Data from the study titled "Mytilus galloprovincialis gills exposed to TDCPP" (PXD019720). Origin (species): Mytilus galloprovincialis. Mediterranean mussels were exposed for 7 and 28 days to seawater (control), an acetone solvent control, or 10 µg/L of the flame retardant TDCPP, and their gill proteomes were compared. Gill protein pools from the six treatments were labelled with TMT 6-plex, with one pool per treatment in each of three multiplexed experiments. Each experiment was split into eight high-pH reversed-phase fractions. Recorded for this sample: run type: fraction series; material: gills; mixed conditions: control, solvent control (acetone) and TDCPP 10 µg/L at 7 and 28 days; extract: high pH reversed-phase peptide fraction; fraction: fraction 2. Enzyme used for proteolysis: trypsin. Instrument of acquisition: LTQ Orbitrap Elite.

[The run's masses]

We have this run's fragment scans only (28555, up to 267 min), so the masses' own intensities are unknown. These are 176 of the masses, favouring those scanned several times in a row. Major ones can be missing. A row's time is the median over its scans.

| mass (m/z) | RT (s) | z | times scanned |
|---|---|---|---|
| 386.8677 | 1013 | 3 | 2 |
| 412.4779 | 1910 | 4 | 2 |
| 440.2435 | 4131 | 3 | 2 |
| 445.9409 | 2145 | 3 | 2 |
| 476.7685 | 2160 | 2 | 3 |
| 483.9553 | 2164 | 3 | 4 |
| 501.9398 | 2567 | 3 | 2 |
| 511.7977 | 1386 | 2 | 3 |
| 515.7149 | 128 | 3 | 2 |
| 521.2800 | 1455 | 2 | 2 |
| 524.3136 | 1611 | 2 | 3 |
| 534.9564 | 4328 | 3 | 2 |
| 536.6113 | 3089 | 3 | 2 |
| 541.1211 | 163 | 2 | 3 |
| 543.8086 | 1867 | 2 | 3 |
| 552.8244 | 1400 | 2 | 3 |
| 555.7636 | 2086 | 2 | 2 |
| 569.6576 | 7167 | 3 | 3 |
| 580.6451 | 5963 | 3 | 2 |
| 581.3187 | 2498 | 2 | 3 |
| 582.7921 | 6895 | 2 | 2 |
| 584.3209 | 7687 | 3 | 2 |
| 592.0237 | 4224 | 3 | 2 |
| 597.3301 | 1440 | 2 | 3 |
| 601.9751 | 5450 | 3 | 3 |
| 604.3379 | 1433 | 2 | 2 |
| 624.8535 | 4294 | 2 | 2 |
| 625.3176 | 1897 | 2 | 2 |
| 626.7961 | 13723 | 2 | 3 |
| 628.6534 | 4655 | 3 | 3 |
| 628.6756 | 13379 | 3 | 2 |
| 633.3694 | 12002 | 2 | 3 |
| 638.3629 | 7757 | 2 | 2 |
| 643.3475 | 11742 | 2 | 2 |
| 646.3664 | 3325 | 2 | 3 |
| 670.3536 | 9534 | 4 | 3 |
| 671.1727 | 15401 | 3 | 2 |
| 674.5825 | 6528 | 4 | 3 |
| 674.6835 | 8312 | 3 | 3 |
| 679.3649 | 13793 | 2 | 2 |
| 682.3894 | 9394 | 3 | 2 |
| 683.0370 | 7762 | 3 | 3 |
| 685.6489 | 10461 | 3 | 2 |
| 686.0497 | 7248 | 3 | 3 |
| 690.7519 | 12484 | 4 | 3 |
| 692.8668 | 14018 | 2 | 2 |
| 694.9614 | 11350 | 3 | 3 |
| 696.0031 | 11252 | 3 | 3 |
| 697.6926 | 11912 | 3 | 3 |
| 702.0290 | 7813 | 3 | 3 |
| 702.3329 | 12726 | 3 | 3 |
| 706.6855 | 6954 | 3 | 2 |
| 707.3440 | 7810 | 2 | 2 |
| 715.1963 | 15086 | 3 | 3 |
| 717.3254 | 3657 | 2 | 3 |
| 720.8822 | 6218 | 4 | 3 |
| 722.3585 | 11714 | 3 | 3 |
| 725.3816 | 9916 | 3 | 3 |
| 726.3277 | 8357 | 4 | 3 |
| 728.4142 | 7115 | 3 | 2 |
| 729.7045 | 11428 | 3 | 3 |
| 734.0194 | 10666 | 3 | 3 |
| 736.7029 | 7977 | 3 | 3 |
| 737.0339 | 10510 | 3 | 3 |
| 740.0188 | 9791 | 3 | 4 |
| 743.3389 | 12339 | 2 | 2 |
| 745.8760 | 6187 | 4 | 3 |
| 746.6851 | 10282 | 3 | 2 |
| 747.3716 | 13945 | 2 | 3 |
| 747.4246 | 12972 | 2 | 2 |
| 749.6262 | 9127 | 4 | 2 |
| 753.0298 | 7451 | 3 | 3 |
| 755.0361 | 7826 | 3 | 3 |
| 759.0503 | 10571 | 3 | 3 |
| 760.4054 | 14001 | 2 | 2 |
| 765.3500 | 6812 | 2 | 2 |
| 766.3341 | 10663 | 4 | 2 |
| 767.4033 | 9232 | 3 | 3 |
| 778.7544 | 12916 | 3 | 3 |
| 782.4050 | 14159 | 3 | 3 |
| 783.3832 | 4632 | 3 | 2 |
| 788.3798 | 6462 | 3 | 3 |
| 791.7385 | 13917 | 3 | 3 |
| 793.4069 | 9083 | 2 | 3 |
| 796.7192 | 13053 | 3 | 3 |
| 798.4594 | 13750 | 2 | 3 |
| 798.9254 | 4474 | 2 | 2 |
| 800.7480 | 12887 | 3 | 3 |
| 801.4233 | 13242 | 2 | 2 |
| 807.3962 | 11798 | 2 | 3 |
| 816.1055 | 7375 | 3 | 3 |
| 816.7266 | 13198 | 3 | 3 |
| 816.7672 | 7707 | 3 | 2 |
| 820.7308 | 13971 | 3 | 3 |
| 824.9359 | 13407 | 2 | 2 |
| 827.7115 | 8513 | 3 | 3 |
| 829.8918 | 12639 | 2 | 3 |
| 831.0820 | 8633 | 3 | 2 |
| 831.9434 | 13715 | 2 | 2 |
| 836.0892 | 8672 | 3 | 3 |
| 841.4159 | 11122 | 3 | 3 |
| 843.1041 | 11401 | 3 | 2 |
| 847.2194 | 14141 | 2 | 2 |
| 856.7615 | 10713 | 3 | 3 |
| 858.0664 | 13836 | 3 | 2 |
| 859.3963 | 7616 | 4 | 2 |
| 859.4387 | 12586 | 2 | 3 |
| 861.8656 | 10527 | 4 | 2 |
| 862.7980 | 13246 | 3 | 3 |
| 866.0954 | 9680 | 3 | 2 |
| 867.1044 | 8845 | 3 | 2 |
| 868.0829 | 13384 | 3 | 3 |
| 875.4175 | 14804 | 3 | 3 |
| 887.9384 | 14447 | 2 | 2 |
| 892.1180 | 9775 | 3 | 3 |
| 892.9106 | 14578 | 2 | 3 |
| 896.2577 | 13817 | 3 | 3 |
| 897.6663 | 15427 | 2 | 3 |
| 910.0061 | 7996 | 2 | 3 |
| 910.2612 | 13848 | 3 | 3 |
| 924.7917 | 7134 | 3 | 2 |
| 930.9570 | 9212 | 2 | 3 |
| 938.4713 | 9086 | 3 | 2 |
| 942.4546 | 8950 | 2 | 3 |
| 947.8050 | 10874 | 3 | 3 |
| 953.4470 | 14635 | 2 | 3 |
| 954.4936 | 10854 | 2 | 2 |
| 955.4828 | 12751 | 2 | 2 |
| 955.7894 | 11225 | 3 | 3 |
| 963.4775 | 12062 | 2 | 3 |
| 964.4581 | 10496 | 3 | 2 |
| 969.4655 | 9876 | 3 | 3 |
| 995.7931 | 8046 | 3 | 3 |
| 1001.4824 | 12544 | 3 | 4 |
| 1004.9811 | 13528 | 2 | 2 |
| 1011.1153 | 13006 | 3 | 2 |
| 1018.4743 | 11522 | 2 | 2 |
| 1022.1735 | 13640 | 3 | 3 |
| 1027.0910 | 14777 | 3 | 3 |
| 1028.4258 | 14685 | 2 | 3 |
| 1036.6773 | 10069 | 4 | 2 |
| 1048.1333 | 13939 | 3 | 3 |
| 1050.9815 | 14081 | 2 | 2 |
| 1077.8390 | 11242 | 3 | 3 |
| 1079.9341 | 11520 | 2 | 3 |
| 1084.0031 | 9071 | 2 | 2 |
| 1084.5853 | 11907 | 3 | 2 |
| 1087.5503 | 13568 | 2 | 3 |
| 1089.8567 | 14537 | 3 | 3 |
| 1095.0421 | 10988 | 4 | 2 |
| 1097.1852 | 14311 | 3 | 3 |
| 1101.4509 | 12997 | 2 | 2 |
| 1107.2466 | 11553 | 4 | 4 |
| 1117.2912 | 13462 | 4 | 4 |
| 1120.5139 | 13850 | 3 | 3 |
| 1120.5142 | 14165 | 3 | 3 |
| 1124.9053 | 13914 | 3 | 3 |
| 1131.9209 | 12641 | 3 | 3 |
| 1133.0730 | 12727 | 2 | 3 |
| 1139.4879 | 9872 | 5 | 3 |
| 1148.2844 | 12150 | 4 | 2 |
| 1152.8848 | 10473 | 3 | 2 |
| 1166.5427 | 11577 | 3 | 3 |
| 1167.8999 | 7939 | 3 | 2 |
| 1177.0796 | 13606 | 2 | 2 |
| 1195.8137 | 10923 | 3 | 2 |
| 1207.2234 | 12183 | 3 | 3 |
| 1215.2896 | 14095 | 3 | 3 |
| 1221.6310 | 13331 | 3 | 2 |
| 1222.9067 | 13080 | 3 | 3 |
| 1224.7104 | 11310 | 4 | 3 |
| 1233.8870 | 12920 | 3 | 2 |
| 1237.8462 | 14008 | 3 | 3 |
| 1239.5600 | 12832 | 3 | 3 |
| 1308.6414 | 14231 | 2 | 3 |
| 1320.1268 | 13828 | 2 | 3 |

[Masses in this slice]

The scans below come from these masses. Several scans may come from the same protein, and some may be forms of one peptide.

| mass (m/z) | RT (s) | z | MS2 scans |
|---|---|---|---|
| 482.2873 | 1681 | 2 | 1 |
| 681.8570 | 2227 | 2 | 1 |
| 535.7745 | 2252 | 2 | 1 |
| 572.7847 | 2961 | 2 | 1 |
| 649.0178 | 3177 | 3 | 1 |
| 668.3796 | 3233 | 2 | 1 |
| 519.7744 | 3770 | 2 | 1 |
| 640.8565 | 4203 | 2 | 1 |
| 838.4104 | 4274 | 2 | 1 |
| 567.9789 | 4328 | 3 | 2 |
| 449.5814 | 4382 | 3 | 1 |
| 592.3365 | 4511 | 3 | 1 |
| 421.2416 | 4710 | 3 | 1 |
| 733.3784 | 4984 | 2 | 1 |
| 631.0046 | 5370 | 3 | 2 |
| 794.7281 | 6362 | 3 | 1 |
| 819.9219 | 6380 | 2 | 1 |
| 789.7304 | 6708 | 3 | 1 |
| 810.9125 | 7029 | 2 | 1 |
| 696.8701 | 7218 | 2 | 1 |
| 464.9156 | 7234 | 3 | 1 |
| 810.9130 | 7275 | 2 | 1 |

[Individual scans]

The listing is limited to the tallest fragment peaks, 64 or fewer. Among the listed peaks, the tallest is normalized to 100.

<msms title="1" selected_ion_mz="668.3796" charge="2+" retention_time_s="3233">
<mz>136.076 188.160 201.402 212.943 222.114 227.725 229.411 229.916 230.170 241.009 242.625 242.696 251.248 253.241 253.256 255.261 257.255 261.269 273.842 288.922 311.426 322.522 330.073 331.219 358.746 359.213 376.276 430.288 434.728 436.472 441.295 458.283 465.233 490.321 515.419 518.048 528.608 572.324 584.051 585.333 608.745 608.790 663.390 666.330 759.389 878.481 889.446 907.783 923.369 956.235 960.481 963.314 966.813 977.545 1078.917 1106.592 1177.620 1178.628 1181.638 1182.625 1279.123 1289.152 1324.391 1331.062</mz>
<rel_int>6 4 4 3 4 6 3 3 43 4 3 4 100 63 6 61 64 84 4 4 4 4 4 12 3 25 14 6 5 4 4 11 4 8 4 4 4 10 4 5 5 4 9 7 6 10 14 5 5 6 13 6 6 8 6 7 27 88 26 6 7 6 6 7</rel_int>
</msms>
Assigned peaks:
y1 376.276
y4 663.390
y6 878.481
y7 977.545
b1 359.213
b2 458.283
b3 572.324
b6 889.446
b7 960.481
a1 331.219
a2 430.288
whole tag 230.170
Possible sequences:
#1 (tmt)-EVNTSEAK(tmt), fairly high, 90%

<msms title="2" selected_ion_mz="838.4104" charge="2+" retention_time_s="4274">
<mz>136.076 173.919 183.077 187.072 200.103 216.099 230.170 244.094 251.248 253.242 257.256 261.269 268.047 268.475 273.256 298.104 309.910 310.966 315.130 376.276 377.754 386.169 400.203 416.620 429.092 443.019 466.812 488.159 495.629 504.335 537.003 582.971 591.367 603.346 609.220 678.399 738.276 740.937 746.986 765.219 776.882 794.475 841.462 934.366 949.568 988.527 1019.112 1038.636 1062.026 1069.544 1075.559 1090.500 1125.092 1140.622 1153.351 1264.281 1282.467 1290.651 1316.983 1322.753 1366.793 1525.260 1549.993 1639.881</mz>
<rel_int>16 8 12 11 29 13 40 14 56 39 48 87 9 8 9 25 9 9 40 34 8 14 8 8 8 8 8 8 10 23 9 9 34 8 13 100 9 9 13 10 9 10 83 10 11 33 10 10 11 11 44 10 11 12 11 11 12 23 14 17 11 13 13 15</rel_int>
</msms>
Assigned peaks:
y1 376.276
y2 504.335
y3 591.367
y4 678.399
y5 841.462
y6 988.527
y7 1075.559
y9 1290.651
b2 200.103
b3 315.130
b4 386.169
b2-NH3 183.077
b3-NH3 298.104
int(DA) 187.072
int(SQ) 216.099
int(QD) 244.094
imm(Y) 136.076
whole tag 230.170
Possible sequences:
#1 AQDASQSFYSSQK(tmt), high, 99%

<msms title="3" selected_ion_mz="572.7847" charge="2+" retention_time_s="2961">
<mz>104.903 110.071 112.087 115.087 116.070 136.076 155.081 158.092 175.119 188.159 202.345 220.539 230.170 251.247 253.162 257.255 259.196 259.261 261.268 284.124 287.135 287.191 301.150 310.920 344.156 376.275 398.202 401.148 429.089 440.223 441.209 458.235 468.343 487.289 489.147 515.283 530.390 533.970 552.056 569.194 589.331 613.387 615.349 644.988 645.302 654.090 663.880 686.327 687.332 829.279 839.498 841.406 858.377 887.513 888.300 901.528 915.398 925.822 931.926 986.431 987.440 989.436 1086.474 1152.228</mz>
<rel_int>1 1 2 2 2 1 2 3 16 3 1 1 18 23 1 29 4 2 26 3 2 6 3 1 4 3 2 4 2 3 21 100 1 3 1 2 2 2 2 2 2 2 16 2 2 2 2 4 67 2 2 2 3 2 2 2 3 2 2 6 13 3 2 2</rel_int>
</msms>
Assigned peaks:
y1 175.119
y4 458.235
y5++ 287.135
y8 858.377
b1 287.191
b3 515.283
b5 687.332
b7 841.406
y1-NH3 158.092
y3-NH3 344.156
y4-H2O 440.223
y4-NH3 441.209
a1 259.196
a3 487.289
int(PG) 155.081
int(PGE) 284.124
int(PMGD) 401.148
imm(R-NH3) 112.087
whole tag 230.170
Possible sequences:
#1 (tmt)-GPMGDPGER, high, 99%

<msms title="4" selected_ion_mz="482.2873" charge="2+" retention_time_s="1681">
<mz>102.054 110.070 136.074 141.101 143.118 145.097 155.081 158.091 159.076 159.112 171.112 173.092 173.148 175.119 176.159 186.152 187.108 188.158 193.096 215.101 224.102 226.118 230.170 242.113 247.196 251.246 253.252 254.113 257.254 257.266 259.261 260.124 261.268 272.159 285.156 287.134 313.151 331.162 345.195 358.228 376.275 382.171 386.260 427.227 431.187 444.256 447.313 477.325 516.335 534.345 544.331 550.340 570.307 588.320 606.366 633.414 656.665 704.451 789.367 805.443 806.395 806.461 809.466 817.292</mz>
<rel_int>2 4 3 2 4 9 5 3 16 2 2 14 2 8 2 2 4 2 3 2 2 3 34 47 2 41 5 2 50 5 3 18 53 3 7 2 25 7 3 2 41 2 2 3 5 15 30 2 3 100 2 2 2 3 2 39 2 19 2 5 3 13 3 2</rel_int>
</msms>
Assigned peaks:
y1 376.275
y2 447.313
y3 534.345
y4 633.414
y5 704.451
b2 159.076
b3 260.124
b4 331.162
y3-H2O 516.335
b3-H2O 242.113
b4-H2O 313.151
int(AV-CO) 143.118
int(AT-CO) 145.097
int(AT-H2O) 155.081
int(VS-CO) 159.112
int(AV) 171.112
int(AT) 173.092
int(VS) 187.108
int(TAV) 272.159
whole tag 230.170
Possible sequences:
#1 SATAVSAK(tmt), high, 99%

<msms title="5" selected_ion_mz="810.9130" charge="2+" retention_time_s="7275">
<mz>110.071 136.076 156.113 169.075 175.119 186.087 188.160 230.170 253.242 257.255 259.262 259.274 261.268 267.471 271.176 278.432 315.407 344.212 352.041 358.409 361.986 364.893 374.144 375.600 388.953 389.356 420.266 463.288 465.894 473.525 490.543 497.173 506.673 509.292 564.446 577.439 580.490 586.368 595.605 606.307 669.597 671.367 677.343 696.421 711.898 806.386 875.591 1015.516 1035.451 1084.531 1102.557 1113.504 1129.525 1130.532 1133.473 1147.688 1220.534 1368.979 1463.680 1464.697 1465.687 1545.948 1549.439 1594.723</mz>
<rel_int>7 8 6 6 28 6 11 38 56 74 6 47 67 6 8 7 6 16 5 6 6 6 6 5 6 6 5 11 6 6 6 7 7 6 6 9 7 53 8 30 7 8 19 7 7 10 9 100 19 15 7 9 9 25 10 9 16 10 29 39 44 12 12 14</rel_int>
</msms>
Assigned peaks:
y1 175.119
y5 586.368
y9 1015.516
y10 1130.532
b1 344.212
b3 606.307
b4 677.343
b5 806.386
b7 1035.451
b9 1220.534
y2-NH3 271.176
y10-NH3 1113.504
a2 463.288
whole tag 230.170
Possible sequences:
#1 (tmt)-NFN(deam)AENDANILR, high, 99%

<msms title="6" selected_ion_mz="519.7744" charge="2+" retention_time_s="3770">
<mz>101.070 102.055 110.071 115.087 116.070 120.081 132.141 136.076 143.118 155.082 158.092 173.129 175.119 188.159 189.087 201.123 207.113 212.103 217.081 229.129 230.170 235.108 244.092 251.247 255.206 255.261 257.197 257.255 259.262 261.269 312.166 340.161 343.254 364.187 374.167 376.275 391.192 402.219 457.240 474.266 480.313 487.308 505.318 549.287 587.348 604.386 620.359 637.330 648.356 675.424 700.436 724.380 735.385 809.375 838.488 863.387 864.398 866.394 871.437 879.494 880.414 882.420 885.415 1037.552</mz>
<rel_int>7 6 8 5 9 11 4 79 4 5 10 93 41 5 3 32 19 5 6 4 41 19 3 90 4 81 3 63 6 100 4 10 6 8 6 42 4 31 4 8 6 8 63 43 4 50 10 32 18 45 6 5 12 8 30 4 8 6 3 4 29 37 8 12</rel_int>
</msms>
Assigned peaks:
y1 175.119
y3 391.192
y5 637.330
b2 402.219
b3 549.287
b4 648.356
b5 735.385
y1-NH3 158.092
y3-NH3 374.167
a4 620.359
imm(E) 102.055
imm(F) 120.081
whole tag 230.170
Possible sequences:
#1 (tmt)-GDFVSER, low, 40%

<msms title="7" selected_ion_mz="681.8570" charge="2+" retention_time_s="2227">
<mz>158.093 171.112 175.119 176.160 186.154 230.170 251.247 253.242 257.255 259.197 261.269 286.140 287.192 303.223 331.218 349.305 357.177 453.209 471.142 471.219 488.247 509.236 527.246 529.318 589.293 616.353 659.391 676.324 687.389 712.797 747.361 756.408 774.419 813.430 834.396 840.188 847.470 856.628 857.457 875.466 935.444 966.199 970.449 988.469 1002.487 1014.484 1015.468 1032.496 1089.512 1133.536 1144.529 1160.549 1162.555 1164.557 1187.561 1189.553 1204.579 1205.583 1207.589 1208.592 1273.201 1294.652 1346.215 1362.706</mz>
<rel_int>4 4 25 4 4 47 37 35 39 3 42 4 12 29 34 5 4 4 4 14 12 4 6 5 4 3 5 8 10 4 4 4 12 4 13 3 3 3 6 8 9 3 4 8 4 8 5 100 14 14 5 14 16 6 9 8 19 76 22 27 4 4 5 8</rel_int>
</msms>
Assigned peaks:
y1 175.119
y4 488.247
y5 589.293
y6 676.324
y7 747.361
y8 834.396
y9 935.444
y10 1032.496
b1 331.218
b3 529.318
b4 616.353
b5 687.389
b6 774.419
b7 875.466
y1-NH3 158.093
y4-NH3 471.219
y10-H2O 1014.484
y10-NH3 1015.468
b6-H2O 756.408
b7-H2O 857.457
a1 303.223
a5 659.391
a7 847.470
p 1362.706
int(PTS) 286.140
int(PTSA) 357.177
whole tag 230.170
Possible sequences:
#1 (tmt)-TPTSASTPSER, high, 99%

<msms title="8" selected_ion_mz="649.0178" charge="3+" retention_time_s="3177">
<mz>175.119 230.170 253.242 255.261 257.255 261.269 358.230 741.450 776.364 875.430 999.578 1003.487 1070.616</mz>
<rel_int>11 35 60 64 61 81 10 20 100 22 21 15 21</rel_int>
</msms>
Assigned peaks:
y1 175.119
y7 999.578
y8 1070.616
b1 358.230
b5 776.364
b6 875.430
b8 1003.487
y4-NH3 741.450
whole tag 230.170
Possible sequences:
#1 (tmt)-QSTDDVAGPSPEK(tmt)R, fairly high, 90%

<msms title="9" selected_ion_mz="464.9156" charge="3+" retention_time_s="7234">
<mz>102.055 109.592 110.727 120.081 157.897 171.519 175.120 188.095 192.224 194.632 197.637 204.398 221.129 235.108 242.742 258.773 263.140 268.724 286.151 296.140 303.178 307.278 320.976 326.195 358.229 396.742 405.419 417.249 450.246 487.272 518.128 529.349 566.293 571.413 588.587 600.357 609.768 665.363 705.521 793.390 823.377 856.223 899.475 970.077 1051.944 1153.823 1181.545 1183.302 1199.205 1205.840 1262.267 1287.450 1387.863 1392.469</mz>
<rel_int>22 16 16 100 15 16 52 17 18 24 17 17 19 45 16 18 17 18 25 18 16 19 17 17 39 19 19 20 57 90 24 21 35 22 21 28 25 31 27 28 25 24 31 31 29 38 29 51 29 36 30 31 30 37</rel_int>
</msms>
Assigned peaks:
y1 175.120
y2 303.178
y3 450.246
y6 793.390
b1 358.229
b2 487.272
b3 600.357
y2-NH3 286.151
imm(E) 102.055
imm(F) 120.081
Possible sequences:
#1 (tmt)-QEIEDVFQR, high, 99%

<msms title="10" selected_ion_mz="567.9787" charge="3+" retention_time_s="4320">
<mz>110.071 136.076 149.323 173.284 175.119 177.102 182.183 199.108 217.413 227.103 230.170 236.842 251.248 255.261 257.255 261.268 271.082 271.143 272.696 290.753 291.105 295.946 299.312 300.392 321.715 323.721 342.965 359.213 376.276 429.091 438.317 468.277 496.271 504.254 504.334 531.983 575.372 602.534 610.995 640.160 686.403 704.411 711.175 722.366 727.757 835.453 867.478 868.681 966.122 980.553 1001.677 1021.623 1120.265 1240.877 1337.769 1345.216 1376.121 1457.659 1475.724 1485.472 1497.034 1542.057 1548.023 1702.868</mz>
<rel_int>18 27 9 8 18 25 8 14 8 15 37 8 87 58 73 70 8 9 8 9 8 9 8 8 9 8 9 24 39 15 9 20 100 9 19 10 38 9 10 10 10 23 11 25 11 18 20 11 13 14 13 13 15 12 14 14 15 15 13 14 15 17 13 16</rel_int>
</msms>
Assigned peaks:
y1 376.276
y2 504.334
y3 575.372
y4 704.411
y5 867.478
y6 980.553
b1 359.213
b2 496.271
b4 722.366
b5 835.453
y4-H2O 686.403
a2 468.277
imm(H) 110.071
imm(Y) 136.076
whole tag 230.170
Possible sequences:
#1 (tmt)-EHPELYEAQK(tmt), high, 99%

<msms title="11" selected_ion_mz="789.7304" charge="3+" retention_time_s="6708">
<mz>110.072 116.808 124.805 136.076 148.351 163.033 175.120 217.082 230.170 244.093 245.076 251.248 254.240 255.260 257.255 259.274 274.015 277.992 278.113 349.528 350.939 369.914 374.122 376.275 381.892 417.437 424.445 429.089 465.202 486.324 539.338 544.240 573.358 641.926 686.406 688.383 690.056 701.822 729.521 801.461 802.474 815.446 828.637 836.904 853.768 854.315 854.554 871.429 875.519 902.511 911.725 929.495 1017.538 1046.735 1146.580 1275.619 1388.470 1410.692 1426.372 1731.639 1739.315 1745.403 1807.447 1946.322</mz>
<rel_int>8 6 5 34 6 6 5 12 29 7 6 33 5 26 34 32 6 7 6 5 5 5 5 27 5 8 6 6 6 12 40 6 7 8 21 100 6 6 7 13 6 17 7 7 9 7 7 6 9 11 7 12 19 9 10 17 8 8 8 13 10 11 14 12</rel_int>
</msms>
Assigned peaks:
y1 376.275
y2 539.338
y3 686.406
y4 815.446
y5 929.495
b2 486.324
b3 573.358
b4 688.383
b5 801.461
b6 902.511
b7 1017.538
b8 1146.580
b9 1275.619
int(TD) 217.082
int(NE) 244.093
int(DE) 245.076
int(YN) 278.113
imm(Y) 136.076
whole tag 230.170
Possible sequences:
#1 K(tmt)QSDITDEEYNEFYK(tmt), high, 99%

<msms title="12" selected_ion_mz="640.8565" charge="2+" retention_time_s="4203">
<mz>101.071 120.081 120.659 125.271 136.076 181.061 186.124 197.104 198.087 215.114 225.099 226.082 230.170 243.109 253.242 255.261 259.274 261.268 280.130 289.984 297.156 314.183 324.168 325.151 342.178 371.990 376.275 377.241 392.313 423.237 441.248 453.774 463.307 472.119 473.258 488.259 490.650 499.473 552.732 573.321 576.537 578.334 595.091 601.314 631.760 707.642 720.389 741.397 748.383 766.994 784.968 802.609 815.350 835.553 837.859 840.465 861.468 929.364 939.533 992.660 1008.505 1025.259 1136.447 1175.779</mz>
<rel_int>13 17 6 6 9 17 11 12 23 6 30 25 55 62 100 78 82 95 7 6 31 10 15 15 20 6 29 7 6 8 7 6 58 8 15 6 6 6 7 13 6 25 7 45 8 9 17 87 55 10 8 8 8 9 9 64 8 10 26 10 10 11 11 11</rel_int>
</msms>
Assigned peaks:
y1 376.275
y2 463.307
y3 578.334
y4 741.397
y5 840.465
y6 939.533
b2 243.109
b3 342.178
b4 441.248
b2-H2O 225.099
b2-NH3 226.082
b3-H2O 324.168
b3-NH3 325.151
b4-H2O 423.237
a1 101.071
a2 215.114
a3 314.183
imm(Y) 136.076
whole tag 230.170
Possible sequences:
#1 QNVVVYDSK(tmt), high, 99%

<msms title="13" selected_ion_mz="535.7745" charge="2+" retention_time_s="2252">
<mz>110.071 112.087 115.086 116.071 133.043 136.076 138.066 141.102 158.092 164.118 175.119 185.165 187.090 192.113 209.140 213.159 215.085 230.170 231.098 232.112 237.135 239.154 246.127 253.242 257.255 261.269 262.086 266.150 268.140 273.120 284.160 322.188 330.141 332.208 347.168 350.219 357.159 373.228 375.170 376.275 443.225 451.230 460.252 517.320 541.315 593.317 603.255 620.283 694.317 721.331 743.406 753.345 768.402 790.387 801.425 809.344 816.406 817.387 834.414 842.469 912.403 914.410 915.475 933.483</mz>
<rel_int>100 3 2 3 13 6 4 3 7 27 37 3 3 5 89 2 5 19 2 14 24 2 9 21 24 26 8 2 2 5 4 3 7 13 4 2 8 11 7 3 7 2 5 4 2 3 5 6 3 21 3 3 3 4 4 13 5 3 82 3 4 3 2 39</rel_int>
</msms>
Assigned peaks:
y1 175.119
y3 347.168
y4 460.252
y5 620.283
y6 721.331
y7 834.414
y8 933.483
b2 237.135
b3 350.219
y1-NH3 158.092
y2-NH3 273.120
y3-NH3 330.141
y4-NH3 443.225
y5-NH3 603.255
y7-H2O 816.406
y7-NH3 817.387
y8-H2O 915.475
b3-H2O 332.208
a2 209.140
int(VL-CO) 185.165
int(VL) 213.159
int(TC(cam)) 262.086
int(LTC(cam)-H2O) 357.159
int(LTC(cam)) 375.170
imm(H) 110.071
imm(R-NH3) 112.087
imm(C(cam)) 133.043
Possible sequences:
#1 HVLTC(cam)LGDR, high, 99%

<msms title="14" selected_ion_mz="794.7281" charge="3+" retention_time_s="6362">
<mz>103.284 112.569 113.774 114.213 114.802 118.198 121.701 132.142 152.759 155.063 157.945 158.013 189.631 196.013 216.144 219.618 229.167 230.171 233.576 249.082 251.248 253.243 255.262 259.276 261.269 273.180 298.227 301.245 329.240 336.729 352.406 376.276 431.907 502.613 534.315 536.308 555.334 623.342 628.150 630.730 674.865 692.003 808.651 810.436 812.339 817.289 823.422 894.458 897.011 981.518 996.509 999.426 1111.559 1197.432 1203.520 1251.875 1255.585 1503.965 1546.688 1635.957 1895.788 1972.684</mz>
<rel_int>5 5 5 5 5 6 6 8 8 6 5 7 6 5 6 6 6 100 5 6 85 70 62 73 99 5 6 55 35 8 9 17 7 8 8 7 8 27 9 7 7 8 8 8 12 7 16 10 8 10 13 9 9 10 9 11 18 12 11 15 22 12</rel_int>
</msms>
Assigned peaks:
y1 376.276
y2 536.308
y3 623.342
y5 823.422
y6 894.458
y9 1255.585
b1 329.240
b3 555.334
b7-NH3 981.518
a1 301.245
whole tag 230.171
Possible sequences:
#1 (tmt)-VPEATRDEMETAAESC(cam)K(tmt), high, 99%

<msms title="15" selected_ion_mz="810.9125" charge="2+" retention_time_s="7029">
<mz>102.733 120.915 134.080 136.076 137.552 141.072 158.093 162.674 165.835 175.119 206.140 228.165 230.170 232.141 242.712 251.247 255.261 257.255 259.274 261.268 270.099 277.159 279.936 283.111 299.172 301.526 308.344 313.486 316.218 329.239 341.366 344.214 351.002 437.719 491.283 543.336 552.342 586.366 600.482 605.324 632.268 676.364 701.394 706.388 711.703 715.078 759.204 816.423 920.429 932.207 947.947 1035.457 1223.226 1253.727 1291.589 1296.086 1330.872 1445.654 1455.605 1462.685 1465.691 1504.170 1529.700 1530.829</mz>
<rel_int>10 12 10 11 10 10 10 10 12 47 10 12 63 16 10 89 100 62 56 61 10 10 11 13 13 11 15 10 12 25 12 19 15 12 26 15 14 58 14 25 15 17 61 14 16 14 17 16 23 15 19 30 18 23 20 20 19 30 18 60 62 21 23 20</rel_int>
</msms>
The same precursor as scan 5, but 4 min earlier. A modification may sit on another residue here, which would move the fragments between the two sites. Shared peaks include that scan's b1, b7, y1 and y5.
Assigned peaks:
y1 175.119
y5 586.366
y6 701.394
y7 816.423
b1 344.214
b2 491.283
b3 605.324
b4 676.364
b6 920.429
b7 1035.457
y1-NH3 158.093
a1 316.218
int(ANI) 299.172
whole tag 230.170
Possible sequences:
#1 (tmt)-NFNAEN(deam)DANILR, high, 99%

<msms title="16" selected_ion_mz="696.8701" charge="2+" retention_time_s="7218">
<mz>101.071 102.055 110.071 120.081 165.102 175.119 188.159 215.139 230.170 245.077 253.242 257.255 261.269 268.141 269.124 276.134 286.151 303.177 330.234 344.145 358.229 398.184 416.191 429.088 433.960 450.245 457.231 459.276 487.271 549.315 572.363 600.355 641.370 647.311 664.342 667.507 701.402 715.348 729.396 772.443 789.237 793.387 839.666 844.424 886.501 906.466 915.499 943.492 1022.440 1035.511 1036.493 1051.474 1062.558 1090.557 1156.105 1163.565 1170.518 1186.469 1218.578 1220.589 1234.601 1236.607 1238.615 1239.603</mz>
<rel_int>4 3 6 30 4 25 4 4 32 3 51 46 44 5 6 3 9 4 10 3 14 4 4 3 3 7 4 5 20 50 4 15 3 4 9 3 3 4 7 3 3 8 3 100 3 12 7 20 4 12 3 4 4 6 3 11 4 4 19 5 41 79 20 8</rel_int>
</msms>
Same neutral mass as scan 9, at another charge and at about the same time. Shared peaks include scan 9's b1, b2, b3, y1, y2, y3 and y6.
Assigned peaks:
y1 175.119
y2 303.177
y3 450.245
y4 549.315
y5 664.342
y6 793.387
y7 906.466
y8 1035.511
b1 358.229
b2 487.271
b3 600.355
b4 729.396
b5 844.424
b6 943.492
b7 1090.557
y2-NH3 286.151
y5-NH3 647.311
a1 330.234
a2 459.276
a3 572.363
a4 701.402
a6 915.499
int(ED) 245.077
int(FQ) 276.134
int(EDV) 344.145
int(IEDV) 457.231
imm(Q) 101.071
imm(E) 102.055
imm(F) 120.081
whole tag 230.170
Possible sequences:
#1 (tmt)-QEIEDVFQR, high, 99%

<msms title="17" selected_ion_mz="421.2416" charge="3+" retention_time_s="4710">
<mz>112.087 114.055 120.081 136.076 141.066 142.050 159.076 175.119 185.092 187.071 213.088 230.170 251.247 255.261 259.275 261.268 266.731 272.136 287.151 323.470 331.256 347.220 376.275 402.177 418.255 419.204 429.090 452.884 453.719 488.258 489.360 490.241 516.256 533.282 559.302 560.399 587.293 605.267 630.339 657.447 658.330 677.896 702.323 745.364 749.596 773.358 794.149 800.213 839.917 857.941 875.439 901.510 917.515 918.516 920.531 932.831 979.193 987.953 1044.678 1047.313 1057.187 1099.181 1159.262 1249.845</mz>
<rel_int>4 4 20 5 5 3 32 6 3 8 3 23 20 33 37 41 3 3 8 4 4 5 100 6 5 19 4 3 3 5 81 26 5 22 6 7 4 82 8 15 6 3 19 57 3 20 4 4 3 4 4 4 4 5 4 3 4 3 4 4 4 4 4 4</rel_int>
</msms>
Assigned peaks:
y1 376.275
y2 489.360
y3 560.399
y4 657.447
b2 187.071
b4 490.241
b5 605.267
b6 702.323
b7 773.358
a2 159.076
a7 745.364
int(DP-CO) 185.092
int(DP) 213.088
int(RD) 272.136
int(FRD) 419.204
int(FRDP) 516.256
imm(R-NH3) 112.087
imm(F) 120.081
whole tag 230.170
Possible sequences:
#1 DAFRDPALK(tmt), high, 99%

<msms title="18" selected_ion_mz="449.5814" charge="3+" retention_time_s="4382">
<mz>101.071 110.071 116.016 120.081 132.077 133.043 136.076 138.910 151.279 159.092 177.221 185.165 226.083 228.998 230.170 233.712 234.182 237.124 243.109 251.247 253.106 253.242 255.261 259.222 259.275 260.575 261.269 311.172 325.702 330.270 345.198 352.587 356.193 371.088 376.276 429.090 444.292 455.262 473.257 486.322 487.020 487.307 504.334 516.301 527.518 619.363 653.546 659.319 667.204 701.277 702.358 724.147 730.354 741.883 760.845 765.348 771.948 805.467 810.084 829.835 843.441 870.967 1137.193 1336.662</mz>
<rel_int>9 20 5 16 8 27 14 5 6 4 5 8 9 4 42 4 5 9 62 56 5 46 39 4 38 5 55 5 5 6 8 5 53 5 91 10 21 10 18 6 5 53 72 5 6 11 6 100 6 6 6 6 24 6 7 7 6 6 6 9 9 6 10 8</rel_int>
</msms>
Assigned peaks:
y1 376.276
y2 504.334
y3 619.363
b2 243.109
b3 356.193
b4 455.262
y2-H2O 486.322
y2-NH3 487.307
b2-NH3 226.083
imm(Q) 101.071
imm(C(cam)) 133.043
whole tag 230.170
Possible sequences:
#1 NQIVIC(cam)DQK(tmt), high, 99%

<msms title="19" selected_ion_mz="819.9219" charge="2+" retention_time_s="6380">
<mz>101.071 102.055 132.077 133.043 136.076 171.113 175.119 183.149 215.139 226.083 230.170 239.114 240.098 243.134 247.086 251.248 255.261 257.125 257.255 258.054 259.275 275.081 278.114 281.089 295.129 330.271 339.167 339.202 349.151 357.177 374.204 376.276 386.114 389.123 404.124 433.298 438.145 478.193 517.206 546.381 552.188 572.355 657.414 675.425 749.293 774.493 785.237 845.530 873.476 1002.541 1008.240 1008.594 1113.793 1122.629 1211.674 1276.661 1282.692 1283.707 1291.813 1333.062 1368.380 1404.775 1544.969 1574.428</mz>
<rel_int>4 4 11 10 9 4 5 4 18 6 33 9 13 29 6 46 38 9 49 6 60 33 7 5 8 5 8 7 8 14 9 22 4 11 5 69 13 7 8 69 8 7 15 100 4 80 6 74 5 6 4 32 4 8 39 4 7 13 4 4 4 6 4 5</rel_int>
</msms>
Assigned peaks:
y1 376.276
y2 433.298
y3 546.381
y4 675.425
y5 774.493
y6 845.530
y7 1008.594
y8 1122.629
b2 243.134
b3 357.177
b4 517.206
y4-H2O 657.414
b3-H2O 339.167
a2 215.139
int(AV) 171.113
int(NC(cam)-CO) 247.086
int(NC(cam)) 275.081
int(NY) 278.114
int(NYA) 349.151
int(ENC(cam)-H2O) 386.114
int(NC(cam)N) 389.123
int(ENC(cam)) 404.124
int(C(cam)NY) 438.145
int(NC(cam)NY) 552.188
imm(E) 102.055
imm(C(cam)) 133.043
imm(Y) 136.076
whole tag 230.170
Possible sequences:
#1 LENC(cam)NYAVELGK(tmt), high, 99%

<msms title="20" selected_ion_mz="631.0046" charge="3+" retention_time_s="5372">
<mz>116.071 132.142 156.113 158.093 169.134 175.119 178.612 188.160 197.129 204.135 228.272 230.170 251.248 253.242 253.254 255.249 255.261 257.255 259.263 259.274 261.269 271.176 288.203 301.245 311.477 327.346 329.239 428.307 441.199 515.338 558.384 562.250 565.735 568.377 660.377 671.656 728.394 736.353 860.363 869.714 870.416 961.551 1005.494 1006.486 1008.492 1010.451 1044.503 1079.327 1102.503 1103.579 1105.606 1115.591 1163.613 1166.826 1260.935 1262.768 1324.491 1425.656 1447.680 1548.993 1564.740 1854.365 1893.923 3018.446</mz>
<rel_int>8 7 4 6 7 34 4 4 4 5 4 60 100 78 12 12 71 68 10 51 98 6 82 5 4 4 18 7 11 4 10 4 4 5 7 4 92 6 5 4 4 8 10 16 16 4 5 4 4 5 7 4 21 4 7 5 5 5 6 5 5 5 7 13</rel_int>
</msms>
Assigned peaks:
y1 175.119
y2 288.203
y6 728.394
y9 1044.503
b4 961.551
b6 1163.613
y1-NH3 158.093
y2-NH3 271.176
int(DPVE) 441.199
whole tag 230.170
Possible sequences:
#1 (tmt)-K(tmt)MENSDPVEDLR, medium, 80%

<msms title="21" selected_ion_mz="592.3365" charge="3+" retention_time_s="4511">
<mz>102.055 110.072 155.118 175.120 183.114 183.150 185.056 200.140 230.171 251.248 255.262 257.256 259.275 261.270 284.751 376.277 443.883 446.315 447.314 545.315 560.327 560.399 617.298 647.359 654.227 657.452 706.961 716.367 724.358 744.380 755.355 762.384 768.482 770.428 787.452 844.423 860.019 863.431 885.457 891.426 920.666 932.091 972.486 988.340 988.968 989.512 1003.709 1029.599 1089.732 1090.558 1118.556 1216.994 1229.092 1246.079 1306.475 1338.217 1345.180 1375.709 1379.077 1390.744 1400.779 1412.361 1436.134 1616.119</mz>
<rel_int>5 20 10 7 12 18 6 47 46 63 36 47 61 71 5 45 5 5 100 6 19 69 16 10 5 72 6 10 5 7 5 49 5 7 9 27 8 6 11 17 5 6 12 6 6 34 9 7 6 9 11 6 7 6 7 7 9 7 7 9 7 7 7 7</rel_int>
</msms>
Assigned peaks:
y1 376.277
y2 447.314
y3 560.399
y4 657.452
b5 787.452
b7 989.512
b8 1118.556
y5-H2O 768.482
b5-NH3 770.428
b7-NH3 972.486
a2 200.140
a8 1090.558
int(SK(tmt)D) 560.327
int(SK(tmt)DS) 647.359
imm(E) 102.055
whole tag 230.171
Possible sequences:
#1 NLSK(tmt)DSDEPLAK(tmt), high, 99%

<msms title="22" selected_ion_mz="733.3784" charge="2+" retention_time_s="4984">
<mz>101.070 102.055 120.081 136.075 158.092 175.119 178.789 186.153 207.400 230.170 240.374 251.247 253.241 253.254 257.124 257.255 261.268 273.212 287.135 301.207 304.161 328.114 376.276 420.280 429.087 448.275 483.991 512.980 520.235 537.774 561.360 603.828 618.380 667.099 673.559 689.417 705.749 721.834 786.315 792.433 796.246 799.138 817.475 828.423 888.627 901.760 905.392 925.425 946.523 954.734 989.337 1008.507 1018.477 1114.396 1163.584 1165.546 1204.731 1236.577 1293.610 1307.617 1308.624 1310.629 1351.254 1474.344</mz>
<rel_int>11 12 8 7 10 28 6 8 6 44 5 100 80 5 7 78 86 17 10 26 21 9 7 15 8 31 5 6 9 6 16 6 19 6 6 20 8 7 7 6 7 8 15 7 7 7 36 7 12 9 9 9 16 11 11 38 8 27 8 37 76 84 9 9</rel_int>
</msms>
Assigned peaks:
y1 175.119
y2 304.161
y4 520.235
y8 905.392
y9 1018.477
y10 1165.546
b1 301.207
b2 448.275
b3 561.360
b4 618.380
b5 689.417
b6 817.475
b7 946.523
y1-NH3 158.092
y2-NH3 287.135
a1 273.212
a2 420.280
int(GAQ) 257.124
imm(Q) 101.070
imm(E) 102.055
imm(F) 120.081
whole tag 230.170
Possible sequences:
#1 (tmt)-AFIGAQESEER, high, 99%

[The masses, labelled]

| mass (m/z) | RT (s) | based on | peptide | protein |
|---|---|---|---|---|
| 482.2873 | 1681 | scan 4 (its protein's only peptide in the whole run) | SATAVSAK(tmt) | AAA domain-containing protein (A0A8B6DIC5) (rests on one peptide) |
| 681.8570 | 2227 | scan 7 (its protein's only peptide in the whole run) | (tmt)-TPTSASTPSER | BEACH-type PH domain-containing protein (A0A8B6HF22) (rests on one peptide) |
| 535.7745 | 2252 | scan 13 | HVLTC(cam)LGDR | Sulfhydryl light chain (A0A8B6FY03) |
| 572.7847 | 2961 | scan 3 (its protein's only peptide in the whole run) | (tmt)-GPMGDPGER | Collagen, type IX, alpha (A0A8B6GDL1) (rests on one peptide) |
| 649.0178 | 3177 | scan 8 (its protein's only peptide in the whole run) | (tmt)-QSTDDVAGPSPEK(tmt)R | C2H2-type domain-containing protein (A0A8B6CPA9) (rests on one peptide) |
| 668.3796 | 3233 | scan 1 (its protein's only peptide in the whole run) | (tmt)-EVNTSEAK(tmt) | Ras-related protein Rab-43 (A0A8B6GN73) (rests on one peptide) |
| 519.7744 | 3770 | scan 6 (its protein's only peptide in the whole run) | (tmt)-GDFVSER (only a guess) | carbonyl reductase (NADPH) (A0A8B6EIZ8), if the peptide is right (rests on one peptide) |
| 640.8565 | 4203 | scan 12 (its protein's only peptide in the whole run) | QNVVVYDSK(tmt) | Serine/threonine/tyrosine-interacting-like protein 1 (A0A8B6C3Y7) (rests on one peptide) |
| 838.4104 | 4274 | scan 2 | AQDASQSFYSSQK(tmt) | Heat shock protein 90kDa beta (A0A8B6BR27) |
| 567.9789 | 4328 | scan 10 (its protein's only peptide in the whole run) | (tmt)-EHPELYEAQK(tmt) | NADH dehydrogenase [ubiquinone] 1 alpha subcomplex assembly factor 4 (A0A8B6G580) (rests on one peptide) |
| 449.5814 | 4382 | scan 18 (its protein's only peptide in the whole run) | NQIVIC(cam)DQK(tmt) | FK506-binding protein 4/5 (A0A8B6G5C9) (rests on one peptide) |
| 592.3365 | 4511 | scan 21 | NLSK(tmt)DSDEPLAK(tmt) | Heat shock protein 90kDa beta (A0A8B6BR27) |
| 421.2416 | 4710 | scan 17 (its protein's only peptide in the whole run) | DAFRDPALK(tmt) | 60S ribosomal protein L27 (A0A8B6CM15) (rests on one peptide) |
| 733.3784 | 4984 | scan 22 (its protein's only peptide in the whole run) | (tmt)-AFIGAQESEER | Cilia- and flagella-associated protein 58 central coiled coil domain-containing protein (A0A8B6DMR2) (rests on one peptide) |
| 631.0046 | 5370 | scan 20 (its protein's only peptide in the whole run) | (tmt)-K(tmt)MENSDPVEDLR (uncertain) | EF-hand domain-containing protein (A0A8B6H0L0), if the peptide is right (rests on one peptide) |
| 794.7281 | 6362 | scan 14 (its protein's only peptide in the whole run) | (tmt)-VPEATRDEMETAAESC(cam)K(tmt) | Aldehyde dehydrogenase domain-containing protein (A0A8B6EUV2) (rests on one peptide) |
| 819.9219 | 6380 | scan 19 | LENC(cam)NYAVELGK(tmt) | Plastin-3 (A0A8B6C763) |
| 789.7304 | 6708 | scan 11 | K(tmt)QSDITDEEYNEFYK(tmt) | Heat shock protein 90kDa beta (A0A8B6BR27) |
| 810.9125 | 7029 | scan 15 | (tmt)-NFNAEN(deam)DANILR | Annexin (A0A8B6CAA6) |
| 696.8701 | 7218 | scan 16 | (tmt)-QEIEDVFQR | Splicing factor, arginine/serine-rich 3 (A0A8B6HGF0) |
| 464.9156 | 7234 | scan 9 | (tmt)-QEIEDVFQR | Splicing factor, arginine/serine-rich 3 (A0A8B6HGF0) |
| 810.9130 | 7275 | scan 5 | (tmt)-NFN(deam)AENDANILR | Annexin (A0A8B6CAA6) |

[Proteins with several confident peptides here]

- Scans 2, 11 and 21: 3 peptides of Heat shock protein 90kDa beta (MGAL_10B072105, A0A8B6BR27). These scans cover residues 356-382 and 678-690 of its 1209 residues.